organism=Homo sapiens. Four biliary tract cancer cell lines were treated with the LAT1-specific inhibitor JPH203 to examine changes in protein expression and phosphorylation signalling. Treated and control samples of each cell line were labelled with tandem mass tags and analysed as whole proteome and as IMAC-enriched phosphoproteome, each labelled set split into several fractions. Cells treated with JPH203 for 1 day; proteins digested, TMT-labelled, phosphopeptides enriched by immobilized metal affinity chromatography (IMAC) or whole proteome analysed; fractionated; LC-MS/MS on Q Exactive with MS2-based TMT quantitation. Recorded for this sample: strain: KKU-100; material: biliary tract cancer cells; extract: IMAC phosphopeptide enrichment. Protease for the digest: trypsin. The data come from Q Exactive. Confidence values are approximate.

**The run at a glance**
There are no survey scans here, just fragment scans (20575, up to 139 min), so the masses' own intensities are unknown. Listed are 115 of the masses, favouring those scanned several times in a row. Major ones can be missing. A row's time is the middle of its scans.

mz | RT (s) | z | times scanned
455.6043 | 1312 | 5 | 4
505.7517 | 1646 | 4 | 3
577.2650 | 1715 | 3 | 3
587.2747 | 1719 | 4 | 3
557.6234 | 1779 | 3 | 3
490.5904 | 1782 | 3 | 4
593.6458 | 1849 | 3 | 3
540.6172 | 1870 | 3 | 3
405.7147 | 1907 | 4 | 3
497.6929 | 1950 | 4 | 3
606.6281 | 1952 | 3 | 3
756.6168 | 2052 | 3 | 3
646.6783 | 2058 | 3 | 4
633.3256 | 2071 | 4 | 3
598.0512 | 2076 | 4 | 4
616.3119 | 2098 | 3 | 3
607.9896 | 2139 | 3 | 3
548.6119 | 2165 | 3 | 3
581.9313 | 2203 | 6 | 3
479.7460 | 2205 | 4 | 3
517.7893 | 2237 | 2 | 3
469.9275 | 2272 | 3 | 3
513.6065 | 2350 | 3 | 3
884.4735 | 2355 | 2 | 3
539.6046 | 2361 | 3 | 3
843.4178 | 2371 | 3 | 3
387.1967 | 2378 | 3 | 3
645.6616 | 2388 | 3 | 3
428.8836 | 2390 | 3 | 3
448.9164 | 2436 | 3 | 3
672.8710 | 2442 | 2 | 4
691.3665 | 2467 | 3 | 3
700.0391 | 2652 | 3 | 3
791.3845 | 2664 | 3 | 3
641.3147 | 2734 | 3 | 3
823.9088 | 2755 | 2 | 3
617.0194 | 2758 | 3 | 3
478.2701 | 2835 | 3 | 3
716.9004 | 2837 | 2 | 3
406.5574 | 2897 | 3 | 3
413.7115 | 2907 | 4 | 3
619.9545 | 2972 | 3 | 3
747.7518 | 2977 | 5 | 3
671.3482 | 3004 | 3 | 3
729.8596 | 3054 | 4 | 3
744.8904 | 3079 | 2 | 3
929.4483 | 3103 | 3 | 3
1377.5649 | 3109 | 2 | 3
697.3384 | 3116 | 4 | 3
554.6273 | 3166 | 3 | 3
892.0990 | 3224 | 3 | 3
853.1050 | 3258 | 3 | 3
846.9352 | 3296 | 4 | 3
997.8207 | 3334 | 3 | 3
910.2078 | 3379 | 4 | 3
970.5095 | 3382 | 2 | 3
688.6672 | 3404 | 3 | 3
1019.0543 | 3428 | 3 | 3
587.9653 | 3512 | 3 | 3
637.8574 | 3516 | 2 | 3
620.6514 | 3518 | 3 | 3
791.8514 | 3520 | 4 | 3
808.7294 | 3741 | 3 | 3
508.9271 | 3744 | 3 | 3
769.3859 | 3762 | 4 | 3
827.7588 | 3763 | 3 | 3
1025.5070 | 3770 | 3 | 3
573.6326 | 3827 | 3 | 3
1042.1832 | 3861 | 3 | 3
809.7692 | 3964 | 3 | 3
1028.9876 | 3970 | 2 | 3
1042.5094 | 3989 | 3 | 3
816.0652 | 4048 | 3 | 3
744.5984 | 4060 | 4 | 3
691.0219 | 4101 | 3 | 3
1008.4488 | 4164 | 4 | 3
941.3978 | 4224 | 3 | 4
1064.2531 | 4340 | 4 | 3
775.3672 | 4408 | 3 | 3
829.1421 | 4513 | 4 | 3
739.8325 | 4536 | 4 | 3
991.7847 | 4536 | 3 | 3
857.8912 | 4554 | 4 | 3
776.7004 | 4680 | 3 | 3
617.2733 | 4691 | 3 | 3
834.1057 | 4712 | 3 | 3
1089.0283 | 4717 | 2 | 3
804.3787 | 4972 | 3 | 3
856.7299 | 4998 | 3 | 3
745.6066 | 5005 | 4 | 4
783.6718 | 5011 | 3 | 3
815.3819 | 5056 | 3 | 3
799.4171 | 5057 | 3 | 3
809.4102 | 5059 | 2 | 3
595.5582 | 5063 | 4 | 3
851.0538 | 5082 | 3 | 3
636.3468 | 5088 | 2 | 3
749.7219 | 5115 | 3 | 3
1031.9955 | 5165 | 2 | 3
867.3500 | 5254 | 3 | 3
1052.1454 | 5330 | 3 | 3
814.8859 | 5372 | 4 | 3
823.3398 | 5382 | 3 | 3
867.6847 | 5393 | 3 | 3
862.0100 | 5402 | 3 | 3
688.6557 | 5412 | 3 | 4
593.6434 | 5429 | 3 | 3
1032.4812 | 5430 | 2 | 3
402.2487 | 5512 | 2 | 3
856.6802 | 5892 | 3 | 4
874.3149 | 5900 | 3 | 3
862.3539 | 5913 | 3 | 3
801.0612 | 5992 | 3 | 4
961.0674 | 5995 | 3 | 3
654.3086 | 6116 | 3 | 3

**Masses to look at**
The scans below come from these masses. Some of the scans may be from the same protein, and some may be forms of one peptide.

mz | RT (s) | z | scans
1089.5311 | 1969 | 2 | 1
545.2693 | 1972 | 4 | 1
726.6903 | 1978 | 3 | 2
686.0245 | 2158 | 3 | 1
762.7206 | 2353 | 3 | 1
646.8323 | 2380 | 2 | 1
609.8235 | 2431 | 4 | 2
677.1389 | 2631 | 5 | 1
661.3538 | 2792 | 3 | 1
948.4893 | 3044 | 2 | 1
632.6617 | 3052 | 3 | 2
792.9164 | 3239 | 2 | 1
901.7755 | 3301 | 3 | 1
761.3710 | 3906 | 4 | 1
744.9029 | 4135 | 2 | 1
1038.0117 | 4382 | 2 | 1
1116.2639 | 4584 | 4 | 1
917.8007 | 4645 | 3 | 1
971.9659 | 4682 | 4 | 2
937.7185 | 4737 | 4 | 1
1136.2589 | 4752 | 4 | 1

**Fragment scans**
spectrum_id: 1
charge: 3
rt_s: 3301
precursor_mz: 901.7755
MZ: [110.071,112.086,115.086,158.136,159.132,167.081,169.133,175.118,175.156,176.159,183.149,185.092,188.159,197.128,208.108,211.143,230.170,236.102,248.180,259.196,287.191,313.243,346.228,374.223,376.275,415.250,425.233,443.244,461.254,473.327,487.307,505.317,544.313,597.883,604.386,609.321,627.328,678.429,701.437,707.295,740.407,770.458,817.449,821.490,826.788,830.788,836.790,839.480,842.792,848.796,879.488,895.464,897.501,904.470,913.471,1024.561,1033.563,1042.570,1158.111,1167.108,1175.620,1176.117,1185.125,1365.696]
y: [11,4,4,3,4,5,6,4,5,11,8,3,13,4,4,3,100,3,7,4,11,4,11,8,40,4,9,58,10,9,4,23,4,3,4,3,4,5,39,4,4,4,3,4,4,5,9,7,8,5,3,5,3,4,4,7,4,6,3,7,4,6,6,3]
Interpretation: [TMT6plex]-GSSPSIRPIQGSQGSS[Phospho]S[Phospho]PVEK[TMT6plex], probability 25%; or [TMT6plex]-GSSPSIRPIQGSQGS[Phospho]SS[Phospho]PVEK[TMT6plex], probability 25%; or [TMT6plex]-GSSPSIRPIQGS[Phospho]QGSSS[Phospho]PVEK[TMT6plex], probability 15%; or [TMT6plex]-GSSPS[Phospho]IRPIQGSQGSSS[Phospho]PVEK[TMT6plex], probability 5%
The peaks do not settle the modification site.
Source protein: Ubiquitin carboxyl-terminal hydrolase BAP1 (BAP1, Q92560), if the peptide is right
Marked peaks (best match): immonium R-NH3 112.086, intact tag 230.170, a1 259.196, b1 287.191, a2 346.228, b2 374.223, y1 376.275, b3-H2O 443.244, b3 461.254, y2-H2O 487.307, y2 505.317, y3 604.386, b5-H2O 627.328, y4 701.437, b6-H2O 740.407, y5-H3PO4 770.458, b7-NH3 897.501

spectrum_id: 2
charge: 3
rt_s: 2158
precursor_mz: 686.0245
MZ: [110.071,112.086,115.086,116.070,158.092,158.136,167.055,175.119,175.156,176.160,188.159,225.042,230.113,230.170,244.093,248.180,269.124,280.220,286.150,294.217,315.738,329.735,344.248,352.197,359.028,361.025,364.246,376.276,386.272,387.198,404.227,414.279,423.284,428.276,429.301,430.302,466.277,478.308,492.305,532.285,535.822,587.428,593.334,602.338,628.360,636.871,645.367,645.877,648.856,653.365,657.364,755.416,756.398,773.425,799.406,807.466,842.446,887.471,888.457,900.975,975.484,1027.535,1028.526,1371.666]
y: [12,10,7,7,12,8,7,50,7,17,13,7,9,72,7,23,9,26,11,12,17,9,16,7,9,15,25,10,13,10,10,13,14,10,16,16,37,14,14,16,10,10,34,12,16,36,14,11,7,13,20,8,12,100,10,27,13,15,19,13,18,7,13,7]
Interpretation: [TMT6plex]-K[TMT6plex]ASQQS[Phospho]N[Deamidated]QIQTQR, probability 60%; or [TMT6plex]-K[TMT6plex]AS[Phospho]QQSNQIQTQR selected as M+1, probability 25%
Source protein: CTD small phosphatase-like protein 2 (CTDSPL2, Q05D32)
Marked peaks (best match): immonium R-NH3 112.086, y1-NH3 158.092, y1 175.119, internal QT 230.113, intact tag 230.170, internal N[Deamidated]Q 244.093, y2-NH3 286.150, b1 2+ 294.217, b2 2+ 329.735, b3-H2O 2+ 364.246, y3-NH3 387.198, y3 404.227, b4-H2O 2+ 428.276, b5-H2O 2+ 492.305, y4 532.285, b6-H3PO4 2+ 535.822, b1 587.428, b7-H3PO4 2+ 593.334, y5 645.367, precursor-H3PO4 3+ 653.365, b8-H3PO4 2+ 657.364, y6-H2O 755.416, y6-NH3 756.398, y6 773.425, y7 888.457, precursor 2+ 1028.526, y12-H3PO4 1371.666

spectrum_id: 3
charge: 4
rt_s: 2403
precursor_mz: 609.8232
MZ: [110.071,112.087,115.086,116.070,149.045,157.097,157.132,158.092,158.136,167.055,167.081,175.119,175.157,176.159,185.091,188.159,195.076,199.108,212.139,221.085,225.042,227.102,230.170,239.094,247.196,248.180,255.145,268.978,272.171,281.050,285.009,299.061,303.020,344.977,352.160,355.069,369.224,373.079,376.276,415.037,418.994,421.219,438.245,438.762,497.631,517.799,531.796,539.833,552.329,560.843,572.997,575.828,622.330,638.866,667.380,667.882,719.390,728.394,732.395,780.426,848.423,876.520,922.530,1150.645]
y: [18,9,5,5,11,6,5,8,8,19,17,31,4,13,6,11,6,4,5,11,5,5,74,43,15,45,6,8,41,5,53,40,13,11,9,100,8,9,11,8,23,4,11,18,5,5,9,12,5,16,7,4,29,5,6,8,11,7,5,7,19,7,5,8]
Interpretation: [TMT6plex]-SK[TMT6plex]SDGEAK[TMT6plex]PEPSPS[Phospho]PR, probability 75%; or [TMT6plex]-SK[TMT6plex]SDGEAK[TMT6plex]PEPS[Phospho]PSPR, probability 15%
The peaks do not settle the modification site.
Source protein: DNA (cytosine-5)-methyltransferase 1 (DNMT1, P26358)
Marked peaks (best match): immonium R-NH3 112.087, y1-NH3 158.092, y1 175.119, intact tag 230.170, y2-NH3 255.145, y2 272.171, y4-H3PO4 438.245, b4 2+ 438.762, b8 3+ 497.631, b6 2+ 531.796, b10 3+ 572.997, y6-H3PO4 622.330, y10-H3PO4 2+ 638.866, y8-H3PO4 848.423, b4 876.520

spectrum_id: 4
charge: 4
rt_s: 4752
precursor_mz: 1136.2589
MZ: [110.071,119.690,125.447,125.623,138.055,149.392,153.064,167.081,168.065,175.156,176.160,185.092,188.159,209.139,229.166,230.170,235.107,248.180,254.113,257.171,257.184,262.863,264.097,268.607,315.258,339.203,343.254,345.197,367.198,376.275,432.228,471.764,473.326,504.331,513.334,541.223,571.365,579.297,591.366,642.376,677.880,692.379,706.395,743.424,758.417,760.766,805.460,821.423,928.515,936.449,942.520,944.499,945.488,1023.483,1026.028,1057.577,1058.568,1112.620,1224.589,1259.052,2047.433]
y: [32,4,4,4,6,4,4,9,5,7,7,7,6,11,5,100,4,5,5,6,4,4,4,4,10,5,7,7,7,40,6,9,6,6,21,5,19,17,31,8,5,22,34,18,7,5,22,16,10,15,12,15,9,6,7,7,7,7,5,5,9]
Interpretation: [TMT6plex]-ILDELDK[TMT6plex]DDS[Phospho]THES[Phospho]LS[Phospho]QESESEEDGIHVDSQK[TMT6plex], probability 10%; or [TMT6plex]-ILDELDK[TMT6plex]DDST[Phospho]HES[Phospho]LS[Phospho]QESESEEDGIHVDSQK[TMT6plex], probability 5%; or [TMT6plex]-ILDELDK[TMT6plex]DDS[Phospho]T[Phospho]HESLS[Phospho]QESESEEDGIHVDSQK[TMT6plex], probability 5%; or [TMT6plex]-ILDELDK[TMT6plex]DDS[Phospho]T[Phospho]HES[Phospho]LSQESESEEDGIHVDSQK[TMT6plex], probability 5%
The peaks do not settle the modification site.
Source protein: RNA polymerase II-associated protein 3 (RPAP3, Q9H6T3), if the peptide is right
Marked peaks (best match): immonium H 110.071, intact tag 230.170, a1 315.258, b1 343.254, y1 376.275, y6 2+ 471.764, y2 504.331, b3 571.365, y3 591.366, y4 706.395, b9 2+ 758.417, y5 805.460, b6 928.515, y6 942.520, y16 2+ 1023.483, y8 1112.620

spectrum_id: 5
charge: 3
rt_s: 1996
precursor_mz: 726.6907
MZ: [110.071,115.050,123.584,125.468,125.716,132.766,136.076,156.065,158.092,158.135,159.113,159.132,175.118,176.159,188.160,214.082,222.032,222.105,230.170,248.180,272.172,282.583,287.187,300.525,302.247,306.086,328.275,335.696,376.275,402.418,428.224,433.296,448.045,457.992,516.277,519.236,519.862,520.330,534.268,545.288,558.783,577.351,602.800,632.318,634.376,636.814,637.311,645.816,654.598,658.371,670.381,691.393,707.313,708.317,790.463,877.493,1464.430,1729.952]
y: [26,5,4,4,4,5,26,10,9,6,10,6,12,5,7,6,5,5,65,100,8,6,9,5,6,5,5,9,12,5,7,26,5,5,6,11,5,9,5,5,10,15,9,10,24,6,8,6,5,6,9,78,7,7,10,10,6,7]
Interpretation: [TMT6plex]-RTNS[Phospho]TGGSSGSSVGGGSGK[TMT6plex], probability 55%; or [TMT6plex]-RT[Phospho]NSTGGSSGSSVGGGSGK[TMT6plex], probability 20%; or [TMT6plex]-RTNSTGGS[Phospho]SGSSVGGGSGK[TMT6plex], probability 10%; or [TMT6plex]-RTNSTGGSS[Phospho]GSSVGGGSGK[TMT6plex], probability 10%
The peaks do not settle the modification site.
Source protein: ELKS/Rab6-interacting/CAST family member 1 (ERC1, Q8IUD2)
Marked peaks (best match): intact tag 230.170, b4-H3PO4 2+ 335.696, y1 376.275, y2 433.296, y3 520.330, b10-H3PO4 2+ 558.783, y4 577.351, y5 634.376, b12-H3PO4 2+ 645.816, b4-H3PO4 670.381, y6 691.393, y7 790.463, y8 877.493

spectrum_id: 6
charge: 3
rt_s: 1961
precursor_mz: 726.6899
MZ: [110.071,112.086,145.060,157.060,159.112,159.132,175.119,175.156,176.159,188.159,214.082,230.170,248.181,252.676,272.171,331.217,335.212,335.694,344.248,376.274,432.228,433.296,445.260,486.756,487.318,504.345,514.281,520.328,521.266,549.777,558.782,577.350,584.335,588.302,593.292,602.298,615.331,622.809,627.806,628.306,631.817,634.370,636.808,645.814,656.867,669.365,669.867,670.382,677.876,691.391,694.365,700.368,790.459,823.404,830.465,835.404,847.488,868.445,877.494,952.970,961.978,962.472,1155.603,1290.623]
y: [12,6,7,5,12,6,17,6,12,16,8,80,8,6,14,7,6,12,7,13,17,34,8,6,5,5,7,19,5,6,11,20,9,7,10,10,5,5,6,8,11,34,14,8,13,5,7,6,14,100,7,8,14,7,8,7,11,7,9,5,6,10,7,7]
Interpretation: [TMT6plex]-RTNS[Phospho]TGGSSGSSVGGGSGK[TMT6plex], probability 80%; or [TMT6plex]-RTNSTGGS[Phospho]SGSSVGGGSGK[TMT6plex], probability 10%
The peaks do not settle the modification site.
Source protein: ELKS/Rab6-interacting/CAST family member 1 (ERC1, Q8IUD2)
Marked peaks (best match): immonium R-NH3 112.086, intact tag 230.170, b4-H3PO4 2+ 335.694, y1 376.274, y2 433.296, b8-H3PO4 2+ 486.756, b2 487.318, y3 520.328, b10-H3PO4 2+ 558.782, y4 577.350, b3-NH3 584.335, b11-H3PO4 2+ 602.298, y5 634.370, b12-H3PO4 2+ 645.814, b4-H3PO4 670.382, y6 691.391, y7 790.459, y8 877.494, b12-H3PO4 1290.623

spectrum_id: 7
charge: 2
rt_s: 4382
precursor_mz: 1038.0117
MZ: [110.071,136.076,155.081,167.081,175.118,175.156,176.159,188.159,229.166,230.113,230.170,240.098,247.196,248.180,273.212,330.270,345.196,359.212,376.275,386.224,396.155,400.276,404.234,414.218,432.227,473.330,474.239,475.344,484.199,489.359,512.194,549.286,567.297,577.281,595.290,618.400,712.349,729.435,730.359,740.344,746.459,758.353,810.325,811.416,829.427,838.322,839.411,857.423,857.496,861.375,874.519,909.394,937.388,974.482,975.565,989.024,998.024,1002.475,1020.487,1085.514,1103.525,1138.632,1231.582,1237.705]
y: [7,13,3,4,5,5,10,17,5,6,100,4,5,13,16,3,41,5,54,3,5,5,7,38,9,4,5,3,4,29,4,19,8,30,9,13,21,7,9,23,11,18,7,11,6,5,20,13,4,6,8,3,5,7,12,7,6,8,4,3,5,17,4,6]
Interpretation: [TMT6plex]-DS[Phospho]YYVYTQQELK[TMT6plex], probability 99%
Source protein: Dedicator of cytokinesis protein 5 (DOCK5, Q9H7D0)
Marked peaks: immonium Y 136.076, internal TQ 230.113, intact tag 230.170, b1 345.196, y1 376.275, b2-H3PO4 414.218, a2 484.199, y2 489.359, b2 512.194, b3-H3PO4 577.281, y3 618.400, y4-NH3 729.435, b4-H3PO4 740.344, y4 746.459, a4 810.325, b4 838.322, b5-H3PO4 839.411, y5-NH3 857.496, y5 874.519, a5 909.394, b5 937.388, y6 975.565, precursor-H3PO4 2+ 989.024, b6-H3PO4 1002.475, b7-H3PO4 1103.525, y7 1138.632, b8-H3PO4 1231.582, y8 1237.705

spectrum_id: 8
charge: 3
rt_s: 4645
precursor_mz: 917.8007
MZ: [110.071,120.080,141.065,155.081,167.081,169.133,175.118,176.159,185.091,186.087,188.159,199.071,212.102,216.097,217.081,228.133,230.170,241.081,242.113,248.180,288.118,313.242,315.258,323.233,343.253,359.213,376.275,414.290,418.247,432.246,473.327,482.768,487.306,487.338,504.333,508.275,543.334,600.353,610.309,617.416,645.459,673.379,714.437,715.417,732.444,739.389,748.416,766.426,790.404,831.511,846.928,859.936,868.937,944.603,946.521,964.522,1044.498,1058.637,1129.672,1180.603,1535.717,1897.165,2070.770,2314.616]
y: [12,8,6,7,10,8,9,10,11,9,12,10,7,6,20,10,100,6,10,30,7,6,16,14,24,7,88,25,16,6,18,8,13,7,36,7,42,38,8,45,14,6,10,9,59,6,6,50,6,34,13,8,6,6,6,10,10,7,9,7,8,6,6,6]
Interpretation: [TMT6plex]-IAEGPS[Phospho]PTSEGASEANLVDLQK[TMT6plex], probability 99%
Source protein: Dual specificity mitogen-activated protein kinase kinase 2 (MAP2K2, P36507)
Marked peaks: internal GP 155.081, internal AN 186.087, internal SE-H2O 199.071, internal GAS 216.097, internal SE 217.081, internal NL 228.133, intact tag 230.170, internal ASE 288.118, a1 315.258, b1 343.253, y1 376.275, b2 414.290, y2-NH3 487.306, y2 504.333, b3 543.334, b4 600.353, y3 617.416, y10 2+ 673.379, y4-H2O 714.437, y4-NH3 715.417, y4 732.444, b6-H3PO4 766.426, y5 831.511, y6 944.603, b8-H3PO4 964.522, b8-H2O 1044.498, y7 1058.637, y8 1129.672, b10-H3PO4 1180.603

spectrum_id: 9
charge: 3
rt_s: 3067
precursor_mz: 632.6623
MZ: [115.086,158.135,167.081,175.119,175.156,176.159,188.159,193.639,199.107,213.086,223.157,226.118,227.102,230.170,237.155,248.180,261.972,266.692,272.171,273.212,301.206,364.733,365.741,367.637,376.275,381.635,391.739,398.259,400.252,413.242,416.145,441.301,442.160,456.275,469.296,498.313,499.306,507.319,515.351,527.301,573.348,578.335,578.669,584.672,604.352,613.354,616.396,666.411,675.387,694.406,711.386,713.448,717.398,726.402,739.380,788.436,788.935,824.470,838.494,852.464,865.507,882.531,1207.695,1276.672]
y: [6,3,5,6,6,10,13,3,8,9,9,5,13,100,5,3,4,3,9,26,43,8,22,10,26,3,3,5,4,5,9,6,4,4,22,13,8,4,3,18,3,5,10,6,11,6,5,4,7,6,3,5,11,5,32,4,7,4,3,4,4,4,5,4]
Interpretation: [TMT6plex]-APEPDLM[Oxidation]S[Phospho]PTRK[TMT6plex], probability 99%
Source protein: Dedicator of cytokinesis protein 5 (DOCK5, Q9H7D0)
Marked peaks: intact tag 230.170, y2 2+ 266.692, a1 273.212, b1 301.206, y4 2+ 365.741, y1 376.275, b2 398.259, y5-H3PO4 2+ 400.252, a3 499.306, y2-NH3 515.351, b3 527.301, y3-NH3 616.396, a5 711.386, y4-NH3 713.448, b5 739.380, a6 824.470, b6 852.464

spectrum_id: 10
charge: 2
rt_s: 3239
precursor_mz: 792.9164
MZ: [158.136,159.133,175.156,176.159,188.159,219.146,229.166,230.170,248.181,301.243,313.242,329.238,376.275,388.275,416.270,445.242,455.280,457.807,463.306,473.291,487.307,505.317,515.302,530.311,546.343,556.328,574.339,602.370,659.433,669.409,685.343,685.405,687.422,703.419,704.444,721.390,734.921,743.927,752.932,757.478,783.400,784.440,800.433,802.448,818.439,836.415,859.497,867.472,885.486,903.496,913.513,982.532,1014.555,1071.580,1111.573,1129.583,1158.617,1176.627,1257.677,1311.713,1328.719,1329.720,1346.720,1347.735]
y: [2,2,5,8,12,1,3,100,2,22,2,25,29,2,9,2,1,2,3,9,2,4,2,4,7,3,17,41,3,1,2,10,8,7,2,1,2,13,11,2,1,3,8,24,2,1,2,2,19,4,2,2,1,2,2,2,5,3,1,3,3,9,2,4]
Interpretation: [TMT6plex]-VSGTLDT[Phospho]PEK[TMT6plex], probability 99%
Source protein: MKI67 FHA domain-interacting nucleolar phosphoprotein (NIFK, Q9BYG3)
Marked peaks: intact tag 230.170, a1 301.243, b1 329.238, y1 376.275, a2 388.275, b2 416.270, b3-H2O 455.280, b3 473.291, y2-H2O 487.307, y2 505.317, a4 546.343, b4-H2O 556.328, b4 574.339, y3 602.370, b5-H2O 669.409, y4-H3PO4 685.405, b5 687.422, precursor-H3PO4 2+ 743.927, b6-H2O 784.440, y5-H3PO4 800.433, b6 802.448, b7-H3PO4 885.486, y6-H3PO4 913.513, b8-H3PO4 982.532, y7-H3PO4 1014.555, y8-H3PO4 1071.580, b9-H3PO4 1111.573, y9-H3PO4 1158.617

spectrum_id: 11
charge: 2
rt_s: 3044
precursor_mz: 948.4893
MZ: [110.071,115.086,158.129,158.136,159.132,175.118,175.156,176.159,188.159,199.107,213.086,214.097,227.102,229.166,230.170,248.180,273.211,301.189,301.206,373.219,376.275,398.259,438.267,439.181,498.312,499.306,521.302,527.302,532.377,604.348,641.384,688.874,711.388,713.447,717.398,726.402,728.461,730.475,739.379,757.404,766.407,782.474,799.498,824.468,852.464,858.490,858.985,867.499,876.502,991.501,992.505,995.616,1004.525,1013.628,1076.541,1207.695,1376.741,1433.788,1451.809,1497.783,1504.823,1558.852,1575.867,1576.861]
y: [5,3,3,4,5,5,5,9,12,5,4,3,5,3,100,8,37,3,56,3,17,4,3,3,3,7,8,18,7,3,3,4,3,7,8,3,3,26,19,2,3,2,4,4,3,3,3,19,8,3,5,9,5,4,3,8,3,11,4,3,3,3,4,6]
Same neutral mass as scan 9, in a different charge state and at about the same time. Shared peaks include scan 9's b1, b2, b3, b5, b6 and y1.
Interpretation: [TMT6plex]-APEPDLM[Oxidation]S[Phospho]PTRK[TMT6plex], probability 99%
Source protein: Dedicator of cytokinesis protein 5 (DOCK5, Q9H7D0)
Marked peaks: intact tag 230.170, a1 273.211, b1 301.206, y1 376.275, b2 398.259, internal PEPD 439.181, a3 499.306, b3 527.302, y2 532.377, a5 711.388, y4-NH3 713.447, y4 730.475, b5 739.379, y5-H3PO4 799.498, a6 824.468, b6 852.464, y11-H3PO4 1497.783

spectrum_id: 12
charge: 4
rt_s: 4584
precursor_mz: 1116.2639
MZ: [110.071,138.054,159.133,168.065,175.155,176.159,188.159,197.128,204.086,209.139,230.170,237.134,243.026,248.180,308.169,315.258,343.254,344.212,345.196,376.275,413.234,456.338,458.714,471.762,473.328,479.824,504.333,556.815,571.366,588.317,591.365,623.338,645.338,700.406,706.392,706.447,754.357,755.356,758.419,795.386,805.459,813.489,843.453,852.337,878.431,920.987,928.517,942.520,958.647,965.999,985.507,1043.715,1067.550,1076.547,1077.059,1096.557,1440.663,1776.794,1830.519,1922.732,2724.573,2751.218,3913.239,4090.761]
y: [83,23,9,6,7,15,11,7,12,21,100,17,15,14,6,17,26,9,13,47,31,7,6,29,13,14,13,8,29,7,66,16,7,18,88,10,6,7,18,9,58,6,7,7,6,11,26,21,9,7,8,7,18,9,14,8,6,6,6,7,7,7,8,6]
Interpretation: [TMT6plex]-ILDELDK[TMT6plex]DDSTHES[Phospho]LSQES[Phospho]ESEEDGIHVDSQK[TMT6plex], probability 20%; or [TMT6plex]-ILDELDK[TMT6plex]DDSTHES[Phospho]LS[Phospho]QESESEEDGIHVDSQK[TMT6plex], probability 20%; or [TMT6plex]-ILDELDK[TMT6plex]DDSTHES[Phospho]LSQESES[Phospho]EEDGIHVDSQK[TMT6plex], probability 15%; or [TMT6plex]-ILDELDK[TMT6plex]DDSTHESLS[Phospho]QES[Phospho]ESEEDGIHVDSQK[TMT6plex], probability 10%
The peaks do not settle the modification site.
Source protein: RNA polymerase II-associated protein 3 (RPAP3, Q9H6T3), if the peptide is right
Marked peaks (best match): immonium H 110.071, internal HV-CO 209.139, intact tag 230.170, internal HV 237.134, internal GIH 308.169, a1 315.258, b1 343.254, y1 376.275, b2 456.338, y6 2+ 471.762, y2 504.333, y8 2+ 556.815, b3 571.366, internal DK[TMT6plex]D 588.317, y3 591.365, b4 700.406, y4 706.392, b9 2+ 758.419, y5 805.459, b5 813.489, b11-H2O 2+ 843.453, b12 2+ 920.987, b6 928.517, y6 942.520, b13 2+ 985.507

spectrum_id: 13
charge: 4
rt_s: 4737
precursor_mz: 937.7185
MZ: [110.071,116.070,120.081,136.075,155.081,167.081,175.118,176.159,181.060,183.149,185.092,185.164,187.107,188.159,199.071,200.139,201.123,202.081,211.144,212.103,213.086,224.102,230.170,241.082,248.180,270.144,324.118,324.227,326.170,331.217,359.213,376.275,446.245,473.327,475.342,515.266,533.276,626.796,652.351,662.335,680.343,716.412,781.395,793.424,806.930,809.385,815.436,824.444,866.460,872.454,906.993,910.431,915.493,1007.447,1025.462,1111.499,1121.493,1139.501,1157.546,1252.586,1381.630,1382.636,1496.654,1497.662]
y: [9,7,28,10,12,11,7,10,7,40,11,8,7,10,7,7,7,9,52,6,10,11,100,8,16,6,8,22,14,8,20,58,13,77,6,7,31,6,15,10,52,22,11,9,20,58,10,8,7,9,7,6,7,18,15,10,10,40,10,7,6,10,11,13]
Interpretation: [TMT6plex]-ESSFEESNIEDPLIVTPDC[Carbamidomethyl]QEK[TMT6plex]TS[Phospho]PK[TMT6plex] selected as M+1, probability 55%; or [TMT6plex]-ESSFEESNIEDPLIVT[Phospho]PDC[Carbamidomethyl]QEK[TMT6plex]TSPK[TMT6plex] selected as M+1, probability 35%; or [TMT6plex]-ESSFEESNIEDPLIVTPDC[Carbamidomethyl]QEK[TMT6plex]T[Phospho]SPK[TMT6plex] selected as M+1, probability 5%
The peaks do not settle the modification site.
Source protein: Serine/threonine-protein kinase greatwall (MASTL, Q96GX5)
Marked peaks (best match): immonium F 120.081, internal PL-CO 183.149, internal DP-CO 185.092, internal VT 201.123, internal SN 202.081, internal PL 211.144, internal DP 213.086, intact tag 230.170, internal PLI 324.227, internal DPL 326.170, a1 331.217, b1 359.213, y1 376.275, b2 446.245, y2 473.327, b3-H2O 515.266, b3 533.276, a4 652.351, b4-H2O 662.335, b4 680.343, internal QEK[TMT6plex]T 716.412, a5 781.395, b5 809.385, y10-H3PO4 2+ 815.436, y12-H3PO4 2+ 915.493, b7-H2O 1007.447, b7 1025.462, b8-H2O 1121.493, b8 1139.501, b9 1252.586, b10 1381.630, b10 iso1 1382.636, b11 1496.654, b11 iso1 1497.662

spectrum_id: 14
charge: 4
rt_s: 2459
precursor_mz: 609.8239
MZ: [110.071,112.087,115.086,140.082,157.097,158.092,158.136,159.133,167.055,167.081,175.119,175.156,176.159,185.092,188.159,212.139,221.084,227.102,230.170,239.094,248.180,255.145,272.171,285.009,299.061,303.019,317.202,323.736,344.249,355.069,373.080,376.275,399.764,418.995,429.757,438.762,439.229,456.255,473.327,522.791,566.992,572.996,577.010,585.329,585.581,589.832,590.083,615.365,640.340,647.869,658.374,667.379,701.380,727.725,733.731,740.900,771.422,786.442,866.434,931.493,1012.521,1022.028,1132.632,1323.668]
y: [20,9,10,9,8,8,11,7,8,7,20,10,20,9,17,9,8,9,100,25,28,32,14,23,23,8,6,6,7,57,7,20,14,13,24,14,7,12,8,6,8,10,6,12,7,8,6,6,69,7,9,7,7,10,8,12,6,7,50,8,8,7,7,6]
Interpretation: [TMT6plex]-SK[TMT6plex]S[Phospho]DGEAK[TMT6plex]PEPSPSPR, probability 85%; or [TMT6plex]-S[Phospho]K[TMT6plex]SDGEAK[TMT6plex]PEPSPSPR, probability 15%
The peaks do not settle the modification site.
Source protein: DNA (cytosine-5)-methyltransferase 1 (DNMT1, P26358)
Marked peaks (best match): immonium R-NH3 112.087, y1-NH3 158.092, y1 175.119, intact tag 230.170, y2-NH3 255.145, y2 272.171, b1 317.202, b4-H3PO4 2+ 429.757, y4-NH3 439.229, y4 456.255, b6-H3PO4 2+ 522.791, precursor-H3PO4 4+ 585.329, precursor-H3PO4 4+ iso1 585.581, internal GEAK[TMT6plex] 615.365, y6 640.340, y10 2+ 647.869, y12 2+ 740.900, y8 866.434

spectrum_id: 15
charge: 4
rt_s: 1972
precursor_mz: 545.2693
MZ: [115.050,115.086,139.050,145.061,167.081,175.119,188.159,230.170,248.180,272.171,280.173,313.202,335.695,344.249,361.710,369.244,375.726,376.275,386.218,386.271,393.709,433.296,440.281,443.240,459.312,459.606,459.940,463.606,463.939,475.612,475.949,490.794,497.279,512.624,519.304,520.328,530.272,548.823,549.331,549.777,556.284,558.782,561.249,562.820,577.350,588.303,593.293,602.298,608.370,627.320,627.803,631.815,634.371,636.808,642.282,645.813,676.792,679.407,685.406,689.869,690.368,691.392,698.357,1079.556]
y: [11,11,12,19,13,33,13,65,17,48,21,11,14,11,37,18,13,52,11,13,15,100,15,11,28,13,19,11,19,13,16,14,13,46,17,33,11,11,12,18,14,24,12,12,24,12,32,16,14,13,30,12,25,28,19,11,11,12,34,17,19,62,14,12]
Interpretation: [TMT6plex]-RTNS[Phospho]TGGSSGSSVGGGSGK[TMT6plex], probability 80%; or [TMT6plex]-RT[Phospho]NSTGGSSGSSVGGGSGK[TMT6plex], probability 10%; or [TMT6plex]-RTNST[Phospho]GGSSGSSVGGGSGK[TMT6plex], probability 5%
The peaks do not settle the modification site.
Source protein: ELKS/Rab6-interacting/CAST family member 1 (ERC1, Q8IUD2)
Marked peaks (best match): intact tag 230.170, y4-H2O 2+ 280.173, b4-H3PO4 2+ 335.695, y1 376.275, b5-H3PO4 2+ 386.218, b1 386.271, y2 433.296, b7-H3PO4 2+ 443.240, y3 520.328, b9-H3PO4 2+ 530.272, b10-H3PO4 2+ 558.782, y4 577.350, b11-H3PO4 2+ 602.298, y5 634.371, b11-H2O 2+ 642.282, b12-H3PO4 2+ 645.813, y6 691.392

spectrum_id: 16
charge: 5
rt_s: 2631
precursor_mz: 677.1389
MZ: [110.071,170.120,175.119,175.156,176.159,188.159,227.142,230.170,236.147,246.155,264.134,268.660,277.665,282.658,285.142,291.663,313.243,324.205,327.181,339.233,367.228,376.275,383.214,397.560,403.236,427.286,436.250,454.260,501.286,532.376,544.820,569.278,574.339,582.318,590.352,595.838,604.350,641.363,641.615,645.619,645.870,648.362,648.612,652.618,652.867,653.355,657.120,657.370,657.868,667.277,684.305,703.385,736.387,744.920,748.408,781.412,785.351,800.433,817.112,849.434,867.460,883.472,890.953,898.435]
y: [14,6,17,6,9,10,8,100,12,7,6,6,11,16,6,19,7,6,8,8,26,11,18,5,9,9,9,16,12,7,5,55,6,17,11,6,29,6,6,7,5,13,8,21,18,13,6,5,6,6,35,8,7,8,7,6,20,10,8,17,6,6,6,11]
Interpretation: [TMT6plex]-HSQAQSK[TMT6plex]PT[Phospho]T[Phospho]PEK[TMT6plex]TDLTN[Deamidated]GEHAR, probability 90%
Source protein: Brefeldin A-inhibited guanine nucleotide-exchange protein 2 (ARFGEF2, Q9Y6D5)
Marked peaks: immonium H 110.071, y1 175.119, intact tag 230.170, y2 246.155, b3-H2O 2+ 282.658, y5 2+ 285.142, b3 2+ 291.663, b4 2+ 327.181, a1 339.233, b1 367.228, y3 383.214, b2-H2O 436.250, b2 454.260, y5 569.278, internal K[TMT6plex]TD 574.339, b3 582.318, b7-H2O 2+ 604.350, b4 653.355, y6-NH3 667.277, y6 684.305, internal EK[TMT6plex]TD 703.385, y11 2+ 736.387, b5 781.412, y7 785.351, internal PEK[TMT6plex]TD 800.433, y13 2+ 849.434, y14-H3PO4 2+ 890.953, y8 898.435

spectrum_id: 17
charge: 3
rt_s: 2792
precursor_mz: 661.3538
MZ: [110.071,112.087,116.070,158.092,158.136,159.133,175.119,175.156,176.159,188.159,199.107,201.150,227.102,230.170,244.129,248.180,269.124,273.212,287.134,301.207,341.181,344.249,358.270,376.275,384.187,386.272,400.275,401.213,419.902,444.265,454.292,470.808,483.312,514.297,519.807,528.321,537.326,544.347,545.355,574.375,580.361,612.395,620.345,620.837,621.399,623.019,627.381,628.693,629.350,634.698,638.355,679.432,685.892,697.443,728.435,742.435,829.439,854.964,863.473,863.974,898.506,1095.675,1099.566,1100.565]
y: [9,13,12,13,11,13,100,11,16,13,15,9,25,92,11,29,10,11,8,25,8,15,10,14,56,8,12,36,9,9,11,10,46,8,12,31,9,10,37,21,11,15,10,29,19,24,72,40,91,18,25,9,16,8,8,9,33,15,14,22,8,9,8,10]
Interpretation: [TMT6plex]-RK[TMT6plex]QS[Phospho]DSDLIPER, probability 99%
Source protein: TBC1 domain family member 14 (TBC1D14, Q9P2M4)
Marked peaks: immonium R-NH3 112.087, y1-NH3 158.092, y1 175.119, internal PE-CO 199.107, internal PE 227.102, intact tag 230.170, y2-NH3 287.134, y3-NH3 384.187, b1 386.272, y3 401.213, b4-H3PO4 2+ 470.808, y4 514.297, b5-H3PO4 2+ 528.321, y5 627.381, precursor-H3PO4 3+ 628.693, b7-H3PO4 2+ 629.350, b8-H3PO4 2+ 685.892, b9-H3PO4 2+ 742.435, y7 829.439

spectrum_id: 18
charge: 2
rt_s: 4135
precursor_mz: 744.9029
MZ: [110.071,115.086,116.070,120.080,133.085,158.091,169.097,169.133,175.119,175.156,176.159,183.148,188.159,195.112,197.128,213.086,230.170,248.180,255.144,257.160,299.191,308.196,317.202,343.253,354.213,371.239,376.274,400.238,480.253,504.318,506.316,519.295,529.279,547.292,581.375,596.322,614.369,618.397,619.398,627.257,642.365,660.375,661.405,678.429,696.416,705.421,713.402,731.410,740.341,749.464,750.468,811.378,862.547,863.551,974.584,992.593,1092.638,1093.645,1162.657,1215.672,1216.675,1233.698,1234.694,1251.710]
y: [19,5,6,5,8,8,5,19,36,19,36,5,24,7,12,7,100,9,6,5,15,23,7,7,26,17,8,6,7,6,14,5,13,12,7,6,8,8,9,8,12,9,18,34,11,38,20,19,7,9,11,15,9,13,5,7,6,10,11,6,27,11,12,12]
Interpretation: [TMT6plex]-S[Phospho]TELAPPLPVR, probability 80%; or [TMT6plex]-ST[Phospho]ELAPPLPVR, probability 15%
The peaks do not settle the modification site.
Source protein: Dedicator of cytokinesis protein 5 (DOCK5, Q9H7D0)
Marked peaks (best match): y1-NH3 158.091, y1 175.119, intact tag 230.170, y2-NH3 257.160, internal PPL 308.196, y3-NH3 354.213, y3 371.239, b2-H3PO4 400.238, internal PPLPV 504.318, b3-H3PO4 529.279, y5 581.375, b3 627.257, b4-H3PO4 642.365, y6-NH3 661.405, y6 678.429, b5-H3PO4 713.402, b4 740.341, y7 749.464, b5 811.378, y8 862.547, y10 1092.638

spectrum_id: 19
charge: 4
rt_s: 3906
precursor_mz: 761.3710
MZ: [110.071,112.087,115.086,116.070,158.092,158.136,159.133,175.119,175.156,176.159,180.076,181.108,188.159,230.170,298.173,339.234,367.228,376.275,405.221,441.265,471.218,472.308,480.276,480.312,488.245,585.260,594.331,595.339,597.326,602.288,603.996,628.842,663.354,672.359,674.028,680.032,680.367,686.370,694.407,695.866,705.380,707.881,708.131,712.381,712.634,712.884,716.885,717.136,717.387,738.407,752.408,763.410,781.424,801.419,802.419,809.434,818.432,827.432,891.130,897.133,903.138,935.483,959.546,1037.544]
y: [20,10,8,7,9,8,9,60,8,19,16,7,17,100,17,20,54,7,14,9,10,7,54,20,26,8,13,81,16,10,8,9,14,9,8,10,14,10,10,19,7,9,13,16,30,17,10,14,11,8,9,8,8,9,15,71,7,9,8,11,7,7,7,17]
Interpretation: [TMT6plex]-HLDVDLDRQS[Phospho]LSS[Phospho]IDK[TMT6plex]NPSER, probability 90%; or [TMT6plex]-HLDVDLDRQS[Phospho]LS[Phospho]SIDK[TMT6plex]NPSER, probability 10%
The peaks do not settle the modification site.
Source protein: Brefeldin A-inhibited guanine nucleotide-exchange protein 2 (ARFGEF2, Q9Y6D5)
Marked peaks (best match): immonium H 110.071, immonium R-NH3 112.087, y1-NH3 158.092, y1 175.119, intact tag 230.170, b3 2+ 298.173, a1 339.234, b1 367.228, b5 2+ 405.221, y4-NH3 471.218, internal K[TMT6plex]N 472.308, y6 2+ 480.276, b2 480.312, y4 488.245, y5-NH3 585.260, y8 2+ 594.331, b3 595.339, b8 2+ 597.326, y5 602.288, y9-H3PO4 2+ 628.842, y10-H3PO4 2+ 672.359, b4 694.407, b10-H3PO4 2+ 695.866, b11-H3PO4 2+ 752.408, b5 809.434, y6 959.546, b7 1037.544

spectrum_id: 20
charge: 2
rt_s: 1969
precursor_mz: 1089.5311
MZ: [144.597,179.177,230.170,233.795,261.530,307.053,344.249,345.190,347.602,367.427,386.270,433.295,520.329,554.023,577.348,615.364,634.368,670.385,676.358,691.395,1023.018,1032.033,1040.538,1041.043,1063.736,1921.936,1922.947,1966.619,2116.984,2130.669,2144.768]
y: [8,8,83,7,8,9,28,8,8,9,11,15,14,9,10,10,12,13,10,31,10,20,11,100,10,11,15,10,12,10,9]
Interpretation: [TMT6plex]-RTNS[Phospho]TGGSSGSSVGGGSGK[TMT6plex], probability 25%; or [TMT6plex]-RT[Phospho]NSTGGSSGSSVGGGSGK[TMT6plex], probability 10%; or [TMT6plex]-RTNSTGGS[Phospho]SGSSVGGGSGK[TMT6plex], probability 10%; or [TMT6plex]-RTNSTGGSS[Phospho]GSSVGGGSGK[TMT6plex], probability 10%
The peaks do not settle the modification site.
Source protein: ELKS/Rab6-interacting/CAST family member 1 (ERC1, Q8IUD2), if the peptide is right
Marked peaks (best match): intact tag 230.170, b1 386.270, y2 433.295, y3 520.329, y4 577.348, y5 634.368, b4-H3PO4 670.385, y6 691.395, precursor-H3PO4 2+ 1040.538

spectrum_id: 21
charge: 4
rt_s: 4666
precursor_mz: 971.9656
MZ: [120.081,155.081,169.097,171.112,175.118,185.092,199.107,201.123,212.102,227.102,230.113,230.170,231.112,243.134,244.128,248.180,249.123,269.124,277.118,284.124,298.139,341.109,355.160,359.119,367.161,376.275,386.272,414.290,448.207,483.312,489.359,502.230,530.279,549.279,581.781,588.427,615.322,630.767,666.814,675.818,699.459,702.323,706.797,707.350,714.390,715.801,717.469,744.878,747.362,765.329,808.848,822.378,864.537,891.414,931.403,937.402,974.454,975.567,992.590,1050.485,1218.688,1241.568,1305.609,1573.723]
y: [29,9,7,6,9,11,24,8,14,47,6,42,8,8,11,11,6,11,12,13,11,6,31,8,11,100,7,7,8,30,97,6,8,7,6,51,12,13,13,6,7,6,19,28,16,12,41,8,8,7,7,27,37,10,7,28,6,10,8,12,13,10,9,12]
Interpretation: [TMT6plex]-RC[Carbamidomethyl]S[Phospho]VTSMESTVSSGTQTTVQDDPEQFEVIK[TMT6plex], probability 35%; or [TMT6plex]-RC[Carbamidomethyl]SVTS[Phospho]MESTVSSGTQTTVQDDPEQFEVIK[TMT6plex], probability 35%; or [TMT6plex]-RC[Carbamidomethyl]SVT[Phospho]SMESTVSSGTQTTVQDDPEQFEVIK[TMT6plex], probability 15%
The peaks do not settle the modification site.
Source protein: Brefeldin A-inhibited guanine nucleotide-exchange protein 2 (ARFGEF2, Q9Y6D5)
Marked peaks (best match): immonium F 120.081, internal PE-CO 199.107, internal VT 201.123, internal TQ-H2O 212.102, internal PE 227.102, internal TQ 230.113, intact tag 230.170, internal FE-CO 249.123, internal FE 277.118, internal PEQ 355.160, internal QDD 359.119, y1 376.275, b1 386.272, b5-H2O 2+ 448.207, y2 489.359, internal PEQF 502.230, b8-H3PO4 2+ 581.781, y3 588.427, b3-H3PO4 615.322, b8 2+ 630.767, b10-H3PO4 2+ 675.818, y4-H2O 699.459, b4-H3PO4 714.390, b10-H2O 2+ 715.801, y4 717.469, b11-H2O 2+ 765.329, b12-H2O 2+ 808.848, y5 864.537, b15-H3PO4 2+ 891.414, b15-H2O 2+ 931.403, y6-NH3 975.567, y6 992.590, y8 1218.688

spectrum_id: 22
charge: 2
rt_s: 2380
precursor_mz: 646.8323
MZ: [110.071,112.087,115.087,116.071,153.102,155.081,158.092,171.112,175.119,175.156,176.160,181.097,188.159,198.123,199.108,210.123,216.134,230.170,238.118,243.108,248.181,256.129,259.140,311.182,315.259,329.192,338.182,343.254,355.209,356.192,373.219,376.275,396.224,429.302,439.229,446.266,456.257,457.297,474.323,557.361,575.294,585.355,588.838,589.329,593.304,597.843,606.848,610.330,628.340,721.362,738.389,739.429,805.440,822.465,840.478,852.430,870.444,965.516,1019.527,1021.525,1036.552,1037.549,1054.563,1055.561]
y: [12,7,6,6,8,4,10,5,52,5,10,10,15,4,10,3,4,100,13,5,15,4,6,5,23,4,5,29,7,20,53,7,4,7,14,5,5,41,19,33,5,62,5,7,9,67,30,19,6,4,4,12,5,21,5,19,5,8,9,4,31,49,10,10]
Interpretation: [TMT6plex]-LNQPGT[Phospho]PTR, probability 99%
Source protein: Dual specificity mitogen-activated protein kinase kinase 2 (MAP2K2, P36507)
Marked peaks: immonium R-NH3 112.087, internal PG 155.081, y1-NH3 158.092, internal PT-CO 171.112, y1 175.119, internal PT-H2O 181.097, internal PT 199.108, intact tag 230.170, internal NQ 243.108, y2-NH3 259.140, a1 315.259, b1 343.254, y3-H2O 355.209, y3-NH3 356.192, y3 373.219, a2 429.302, y4-H3PO4 456.257, b2 457.297, a3 557.361, b3 585.355, precursor-H3PO4 2+ 597.843, y6-H3PO4 610.330, y7-H3PO4 738.389, b5 739.429, b6-H3PO4 822.465, y8-H3PO4 852.430

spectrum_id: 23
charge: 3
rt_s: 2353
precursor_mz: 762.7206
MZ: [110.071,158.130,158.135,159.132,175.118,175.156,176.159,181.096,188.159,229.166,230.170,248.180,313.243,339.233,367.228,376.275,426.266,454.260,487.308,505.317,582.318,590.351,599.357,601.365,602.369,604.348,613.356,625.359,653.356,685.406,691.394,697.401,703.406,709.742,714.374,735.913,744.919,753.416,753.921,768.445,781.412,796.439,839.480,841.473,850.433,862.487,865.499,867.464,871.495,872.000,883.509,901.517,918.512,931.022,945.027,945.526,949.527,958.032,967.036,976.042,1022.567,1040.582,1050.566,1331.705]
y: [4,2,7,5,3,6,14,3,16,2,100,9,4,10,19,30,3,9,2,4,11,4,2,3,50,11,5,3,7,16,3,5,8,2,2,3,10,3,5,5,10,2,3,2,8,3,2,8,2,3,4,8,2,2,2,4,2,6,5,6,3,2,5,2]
Against scan 16, this peptide measures about 1095.52 Da lighter. Recurring here: scan 16's b1, b2, b3, b4 and b5.
Interpretation: [TMT6plex]-HSQAQS[Phospho]K[TMT6plex]PTT[Phospho]PEK[TMT6plex], probability 85%; or [TMT6plex]-HSQAQS[Phospho]K[TMT6plex]PT[Phospho]TPEK[TMT6plex], probability 10%
The peaks do not settle the modification site.
Source protein: Brefeldin A-inhibited guanine nucleotide-exchange protein 2 (ARFGEF2, Q9Y6D5)
Marked peaks (best match): immonium H 110.071, intact tag 230.170, a1 339.233, b1 367.228, y1 376.275, a2 426.266, b2 454.260, y2-H2O 487.308, y2 505.317, b3 582.318, y3 602.369, b7-H3PO4 2+ 604.348, a4 625.359, b4 653.356, y4-H3PO4 685.406, b9-H3PO4 2+ 703.406, a5 753.416, b5 781.412, b6-H3PO4 850.433, y6-H3PO4 883.509

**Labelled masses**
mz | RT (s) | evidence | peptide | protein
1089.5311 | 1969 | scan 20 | [TMT6plex]-RTNS[Phospho]TGGSSGSSVGGGSGK[TMT6plex] (only a guess) | ERC1, if the peptide is right
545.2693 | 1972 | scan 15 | [TMT6plex]-RTNS[Phospho]TGGSSGSSVGGGSGK[TMT6plex] (site uncertain) | ERC1
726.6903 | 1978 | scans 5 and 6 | [TMT6plex]-RTNS[Phospho]TGGSSGSSVGGGSGK[TMT6plex] (site uncertain) | ERC1
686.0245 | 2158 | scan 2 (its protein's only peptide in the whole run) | [TMT6plex]-K[TMT6plex]ASQQS[Phospho]N[Deamidated]QIQTQR (modification uncertain) | CTDSPL2 (rests on one peptide)
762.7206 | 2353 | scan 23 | [TMT6plex]-HSQAQS[Phospho]K[TMT6plex]PTT[Phospho]PEK[TMT6plex] (site uncertain) | ARFGEF2
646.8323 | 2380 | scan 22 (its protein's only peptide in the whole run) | [TMT6plex]-LNQPGT[Phospho]PTR | MAP2K2 (rests on one peptide)
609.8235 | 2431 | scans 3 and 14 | [TMT6plex]-SK[TMT6plex]S[Phospho]DGEAK[TMT6plex]PEPSPSPR (site uncertain) | DNMT1
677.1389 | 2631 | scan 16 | [TMT6plex]-HSQAQSK[TMT6plex]PT[Phospho]T[Phospho]PEK[TMT6plex]TDLTN[Deamidated]GEHAR | ARFGEF2
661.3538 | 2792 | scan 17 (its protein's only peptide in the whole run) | [TMT6plex]-RK[TMT6plex]QS[Phospho]DSDLIPER | TBC1D14 (rests on one peptide)
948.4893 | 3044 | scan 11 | [TMT6plex]-APEPDLM[Oxidation]S[Phospho]PTRK[TMT6plex] | DOCK5
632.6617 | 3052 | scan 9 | [TMT6plex]-APEPDLM[Oxidation]S[Phospho]PTRK[TMT6plex] | DOCK5
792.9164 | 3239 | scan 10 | [TMT6plex]-VSGTLDT[Phospho]PEK[TMT6plex] | NIFK
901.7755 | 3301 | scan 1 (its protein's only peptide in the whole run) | [TMT6plex]-GSSPSIRPIQGSQGSS[Phospho]S[Phospho]PVEK[TMT6plex] (only a guess) | BAP1, if the peptide is right (rests on one peptide)
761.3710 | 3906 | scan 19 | [TMT6plex]-HLDVDLDRQS[Phospho]LSS[Phospho]IDK[TMT6plex]NPSER (site uncertain) | ARFGEF2
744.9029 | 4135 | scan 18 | [TMT6plex]-S[Phospho]TELAPPLPVR (site uncertain) | DOCK5
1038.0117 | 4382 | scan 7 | [TMT6plex]-DS[Phospho]YYVYTQQELK[TMT6plex] | DOCK5
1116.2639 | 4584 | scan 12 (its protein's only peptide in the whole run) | [TMT6plex]-ILDELDK[TMT6plex]DDSTHES[Phospho]LSQES[Phospho]ESEEDGIHVDSQK[TMT6plex] (only a guess) | RPAP3, if the peptide is right (rests on one peptide)
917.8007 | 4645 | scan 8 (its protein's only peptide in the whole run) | [TMT6plex]-IAEGPS[Phospho]PTSEGASEANLVDLQK[TMT6plex] | MAP2K2 (rests on one peptide)
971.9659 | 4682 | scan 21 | [TMT6plex]-RC[Carbamidomethyl]S[Phospho]VTSMESTVSSGTQTTVQDDPEQFEVIK[TMT6plex] (site uncertain) | ARFGEF2
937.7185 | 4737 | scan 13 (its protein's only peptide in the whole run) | [TMT6plex]-ESSFEESNIEDPLIVTPDC[Carbamidomethyl]QEK[TMT6plex]TS[Phospho]PK[TMT6plex] selected as M+1 (site uncertain) | MASTL (rests on one peptide)
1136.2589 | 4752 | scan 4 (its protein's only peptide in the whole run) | [TMT6plex]-ILDELDK[TMT6plex]DDS[Phospho]THES[Phospho]LS[Phospho]QESESEEDGIHVDSQK[TMT6plex] (only a guess) | RPAP3, if the peptide is right (rests on one peptide)

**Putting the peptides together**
- Scans 7, 9, 11 and 18: 3 peptides of Dedicator of cytokinesis protein 5 (DOCK5, Q9H7D0). These scans cover residues 1286-1297, 1749-1760 and 1834-1844 of its 1870 residues.
- Scans 8 and 22: 2 peptides of Dual specificity mitogen-activated protein kinase kinase 2 (MAP2K2, P36507). These scans cover residues 18-39 and 389-397 of its 400 residues.
- Scans 16, 19, 21 and 23: 4 peptides of Brefeldin A-inhibited guanine nucleotide-exchange protein 2 (ARFGEF2, Q9Y6D5). These scans cover residues 235-257, 612-641 and 1502-1522 of its 1785 residues.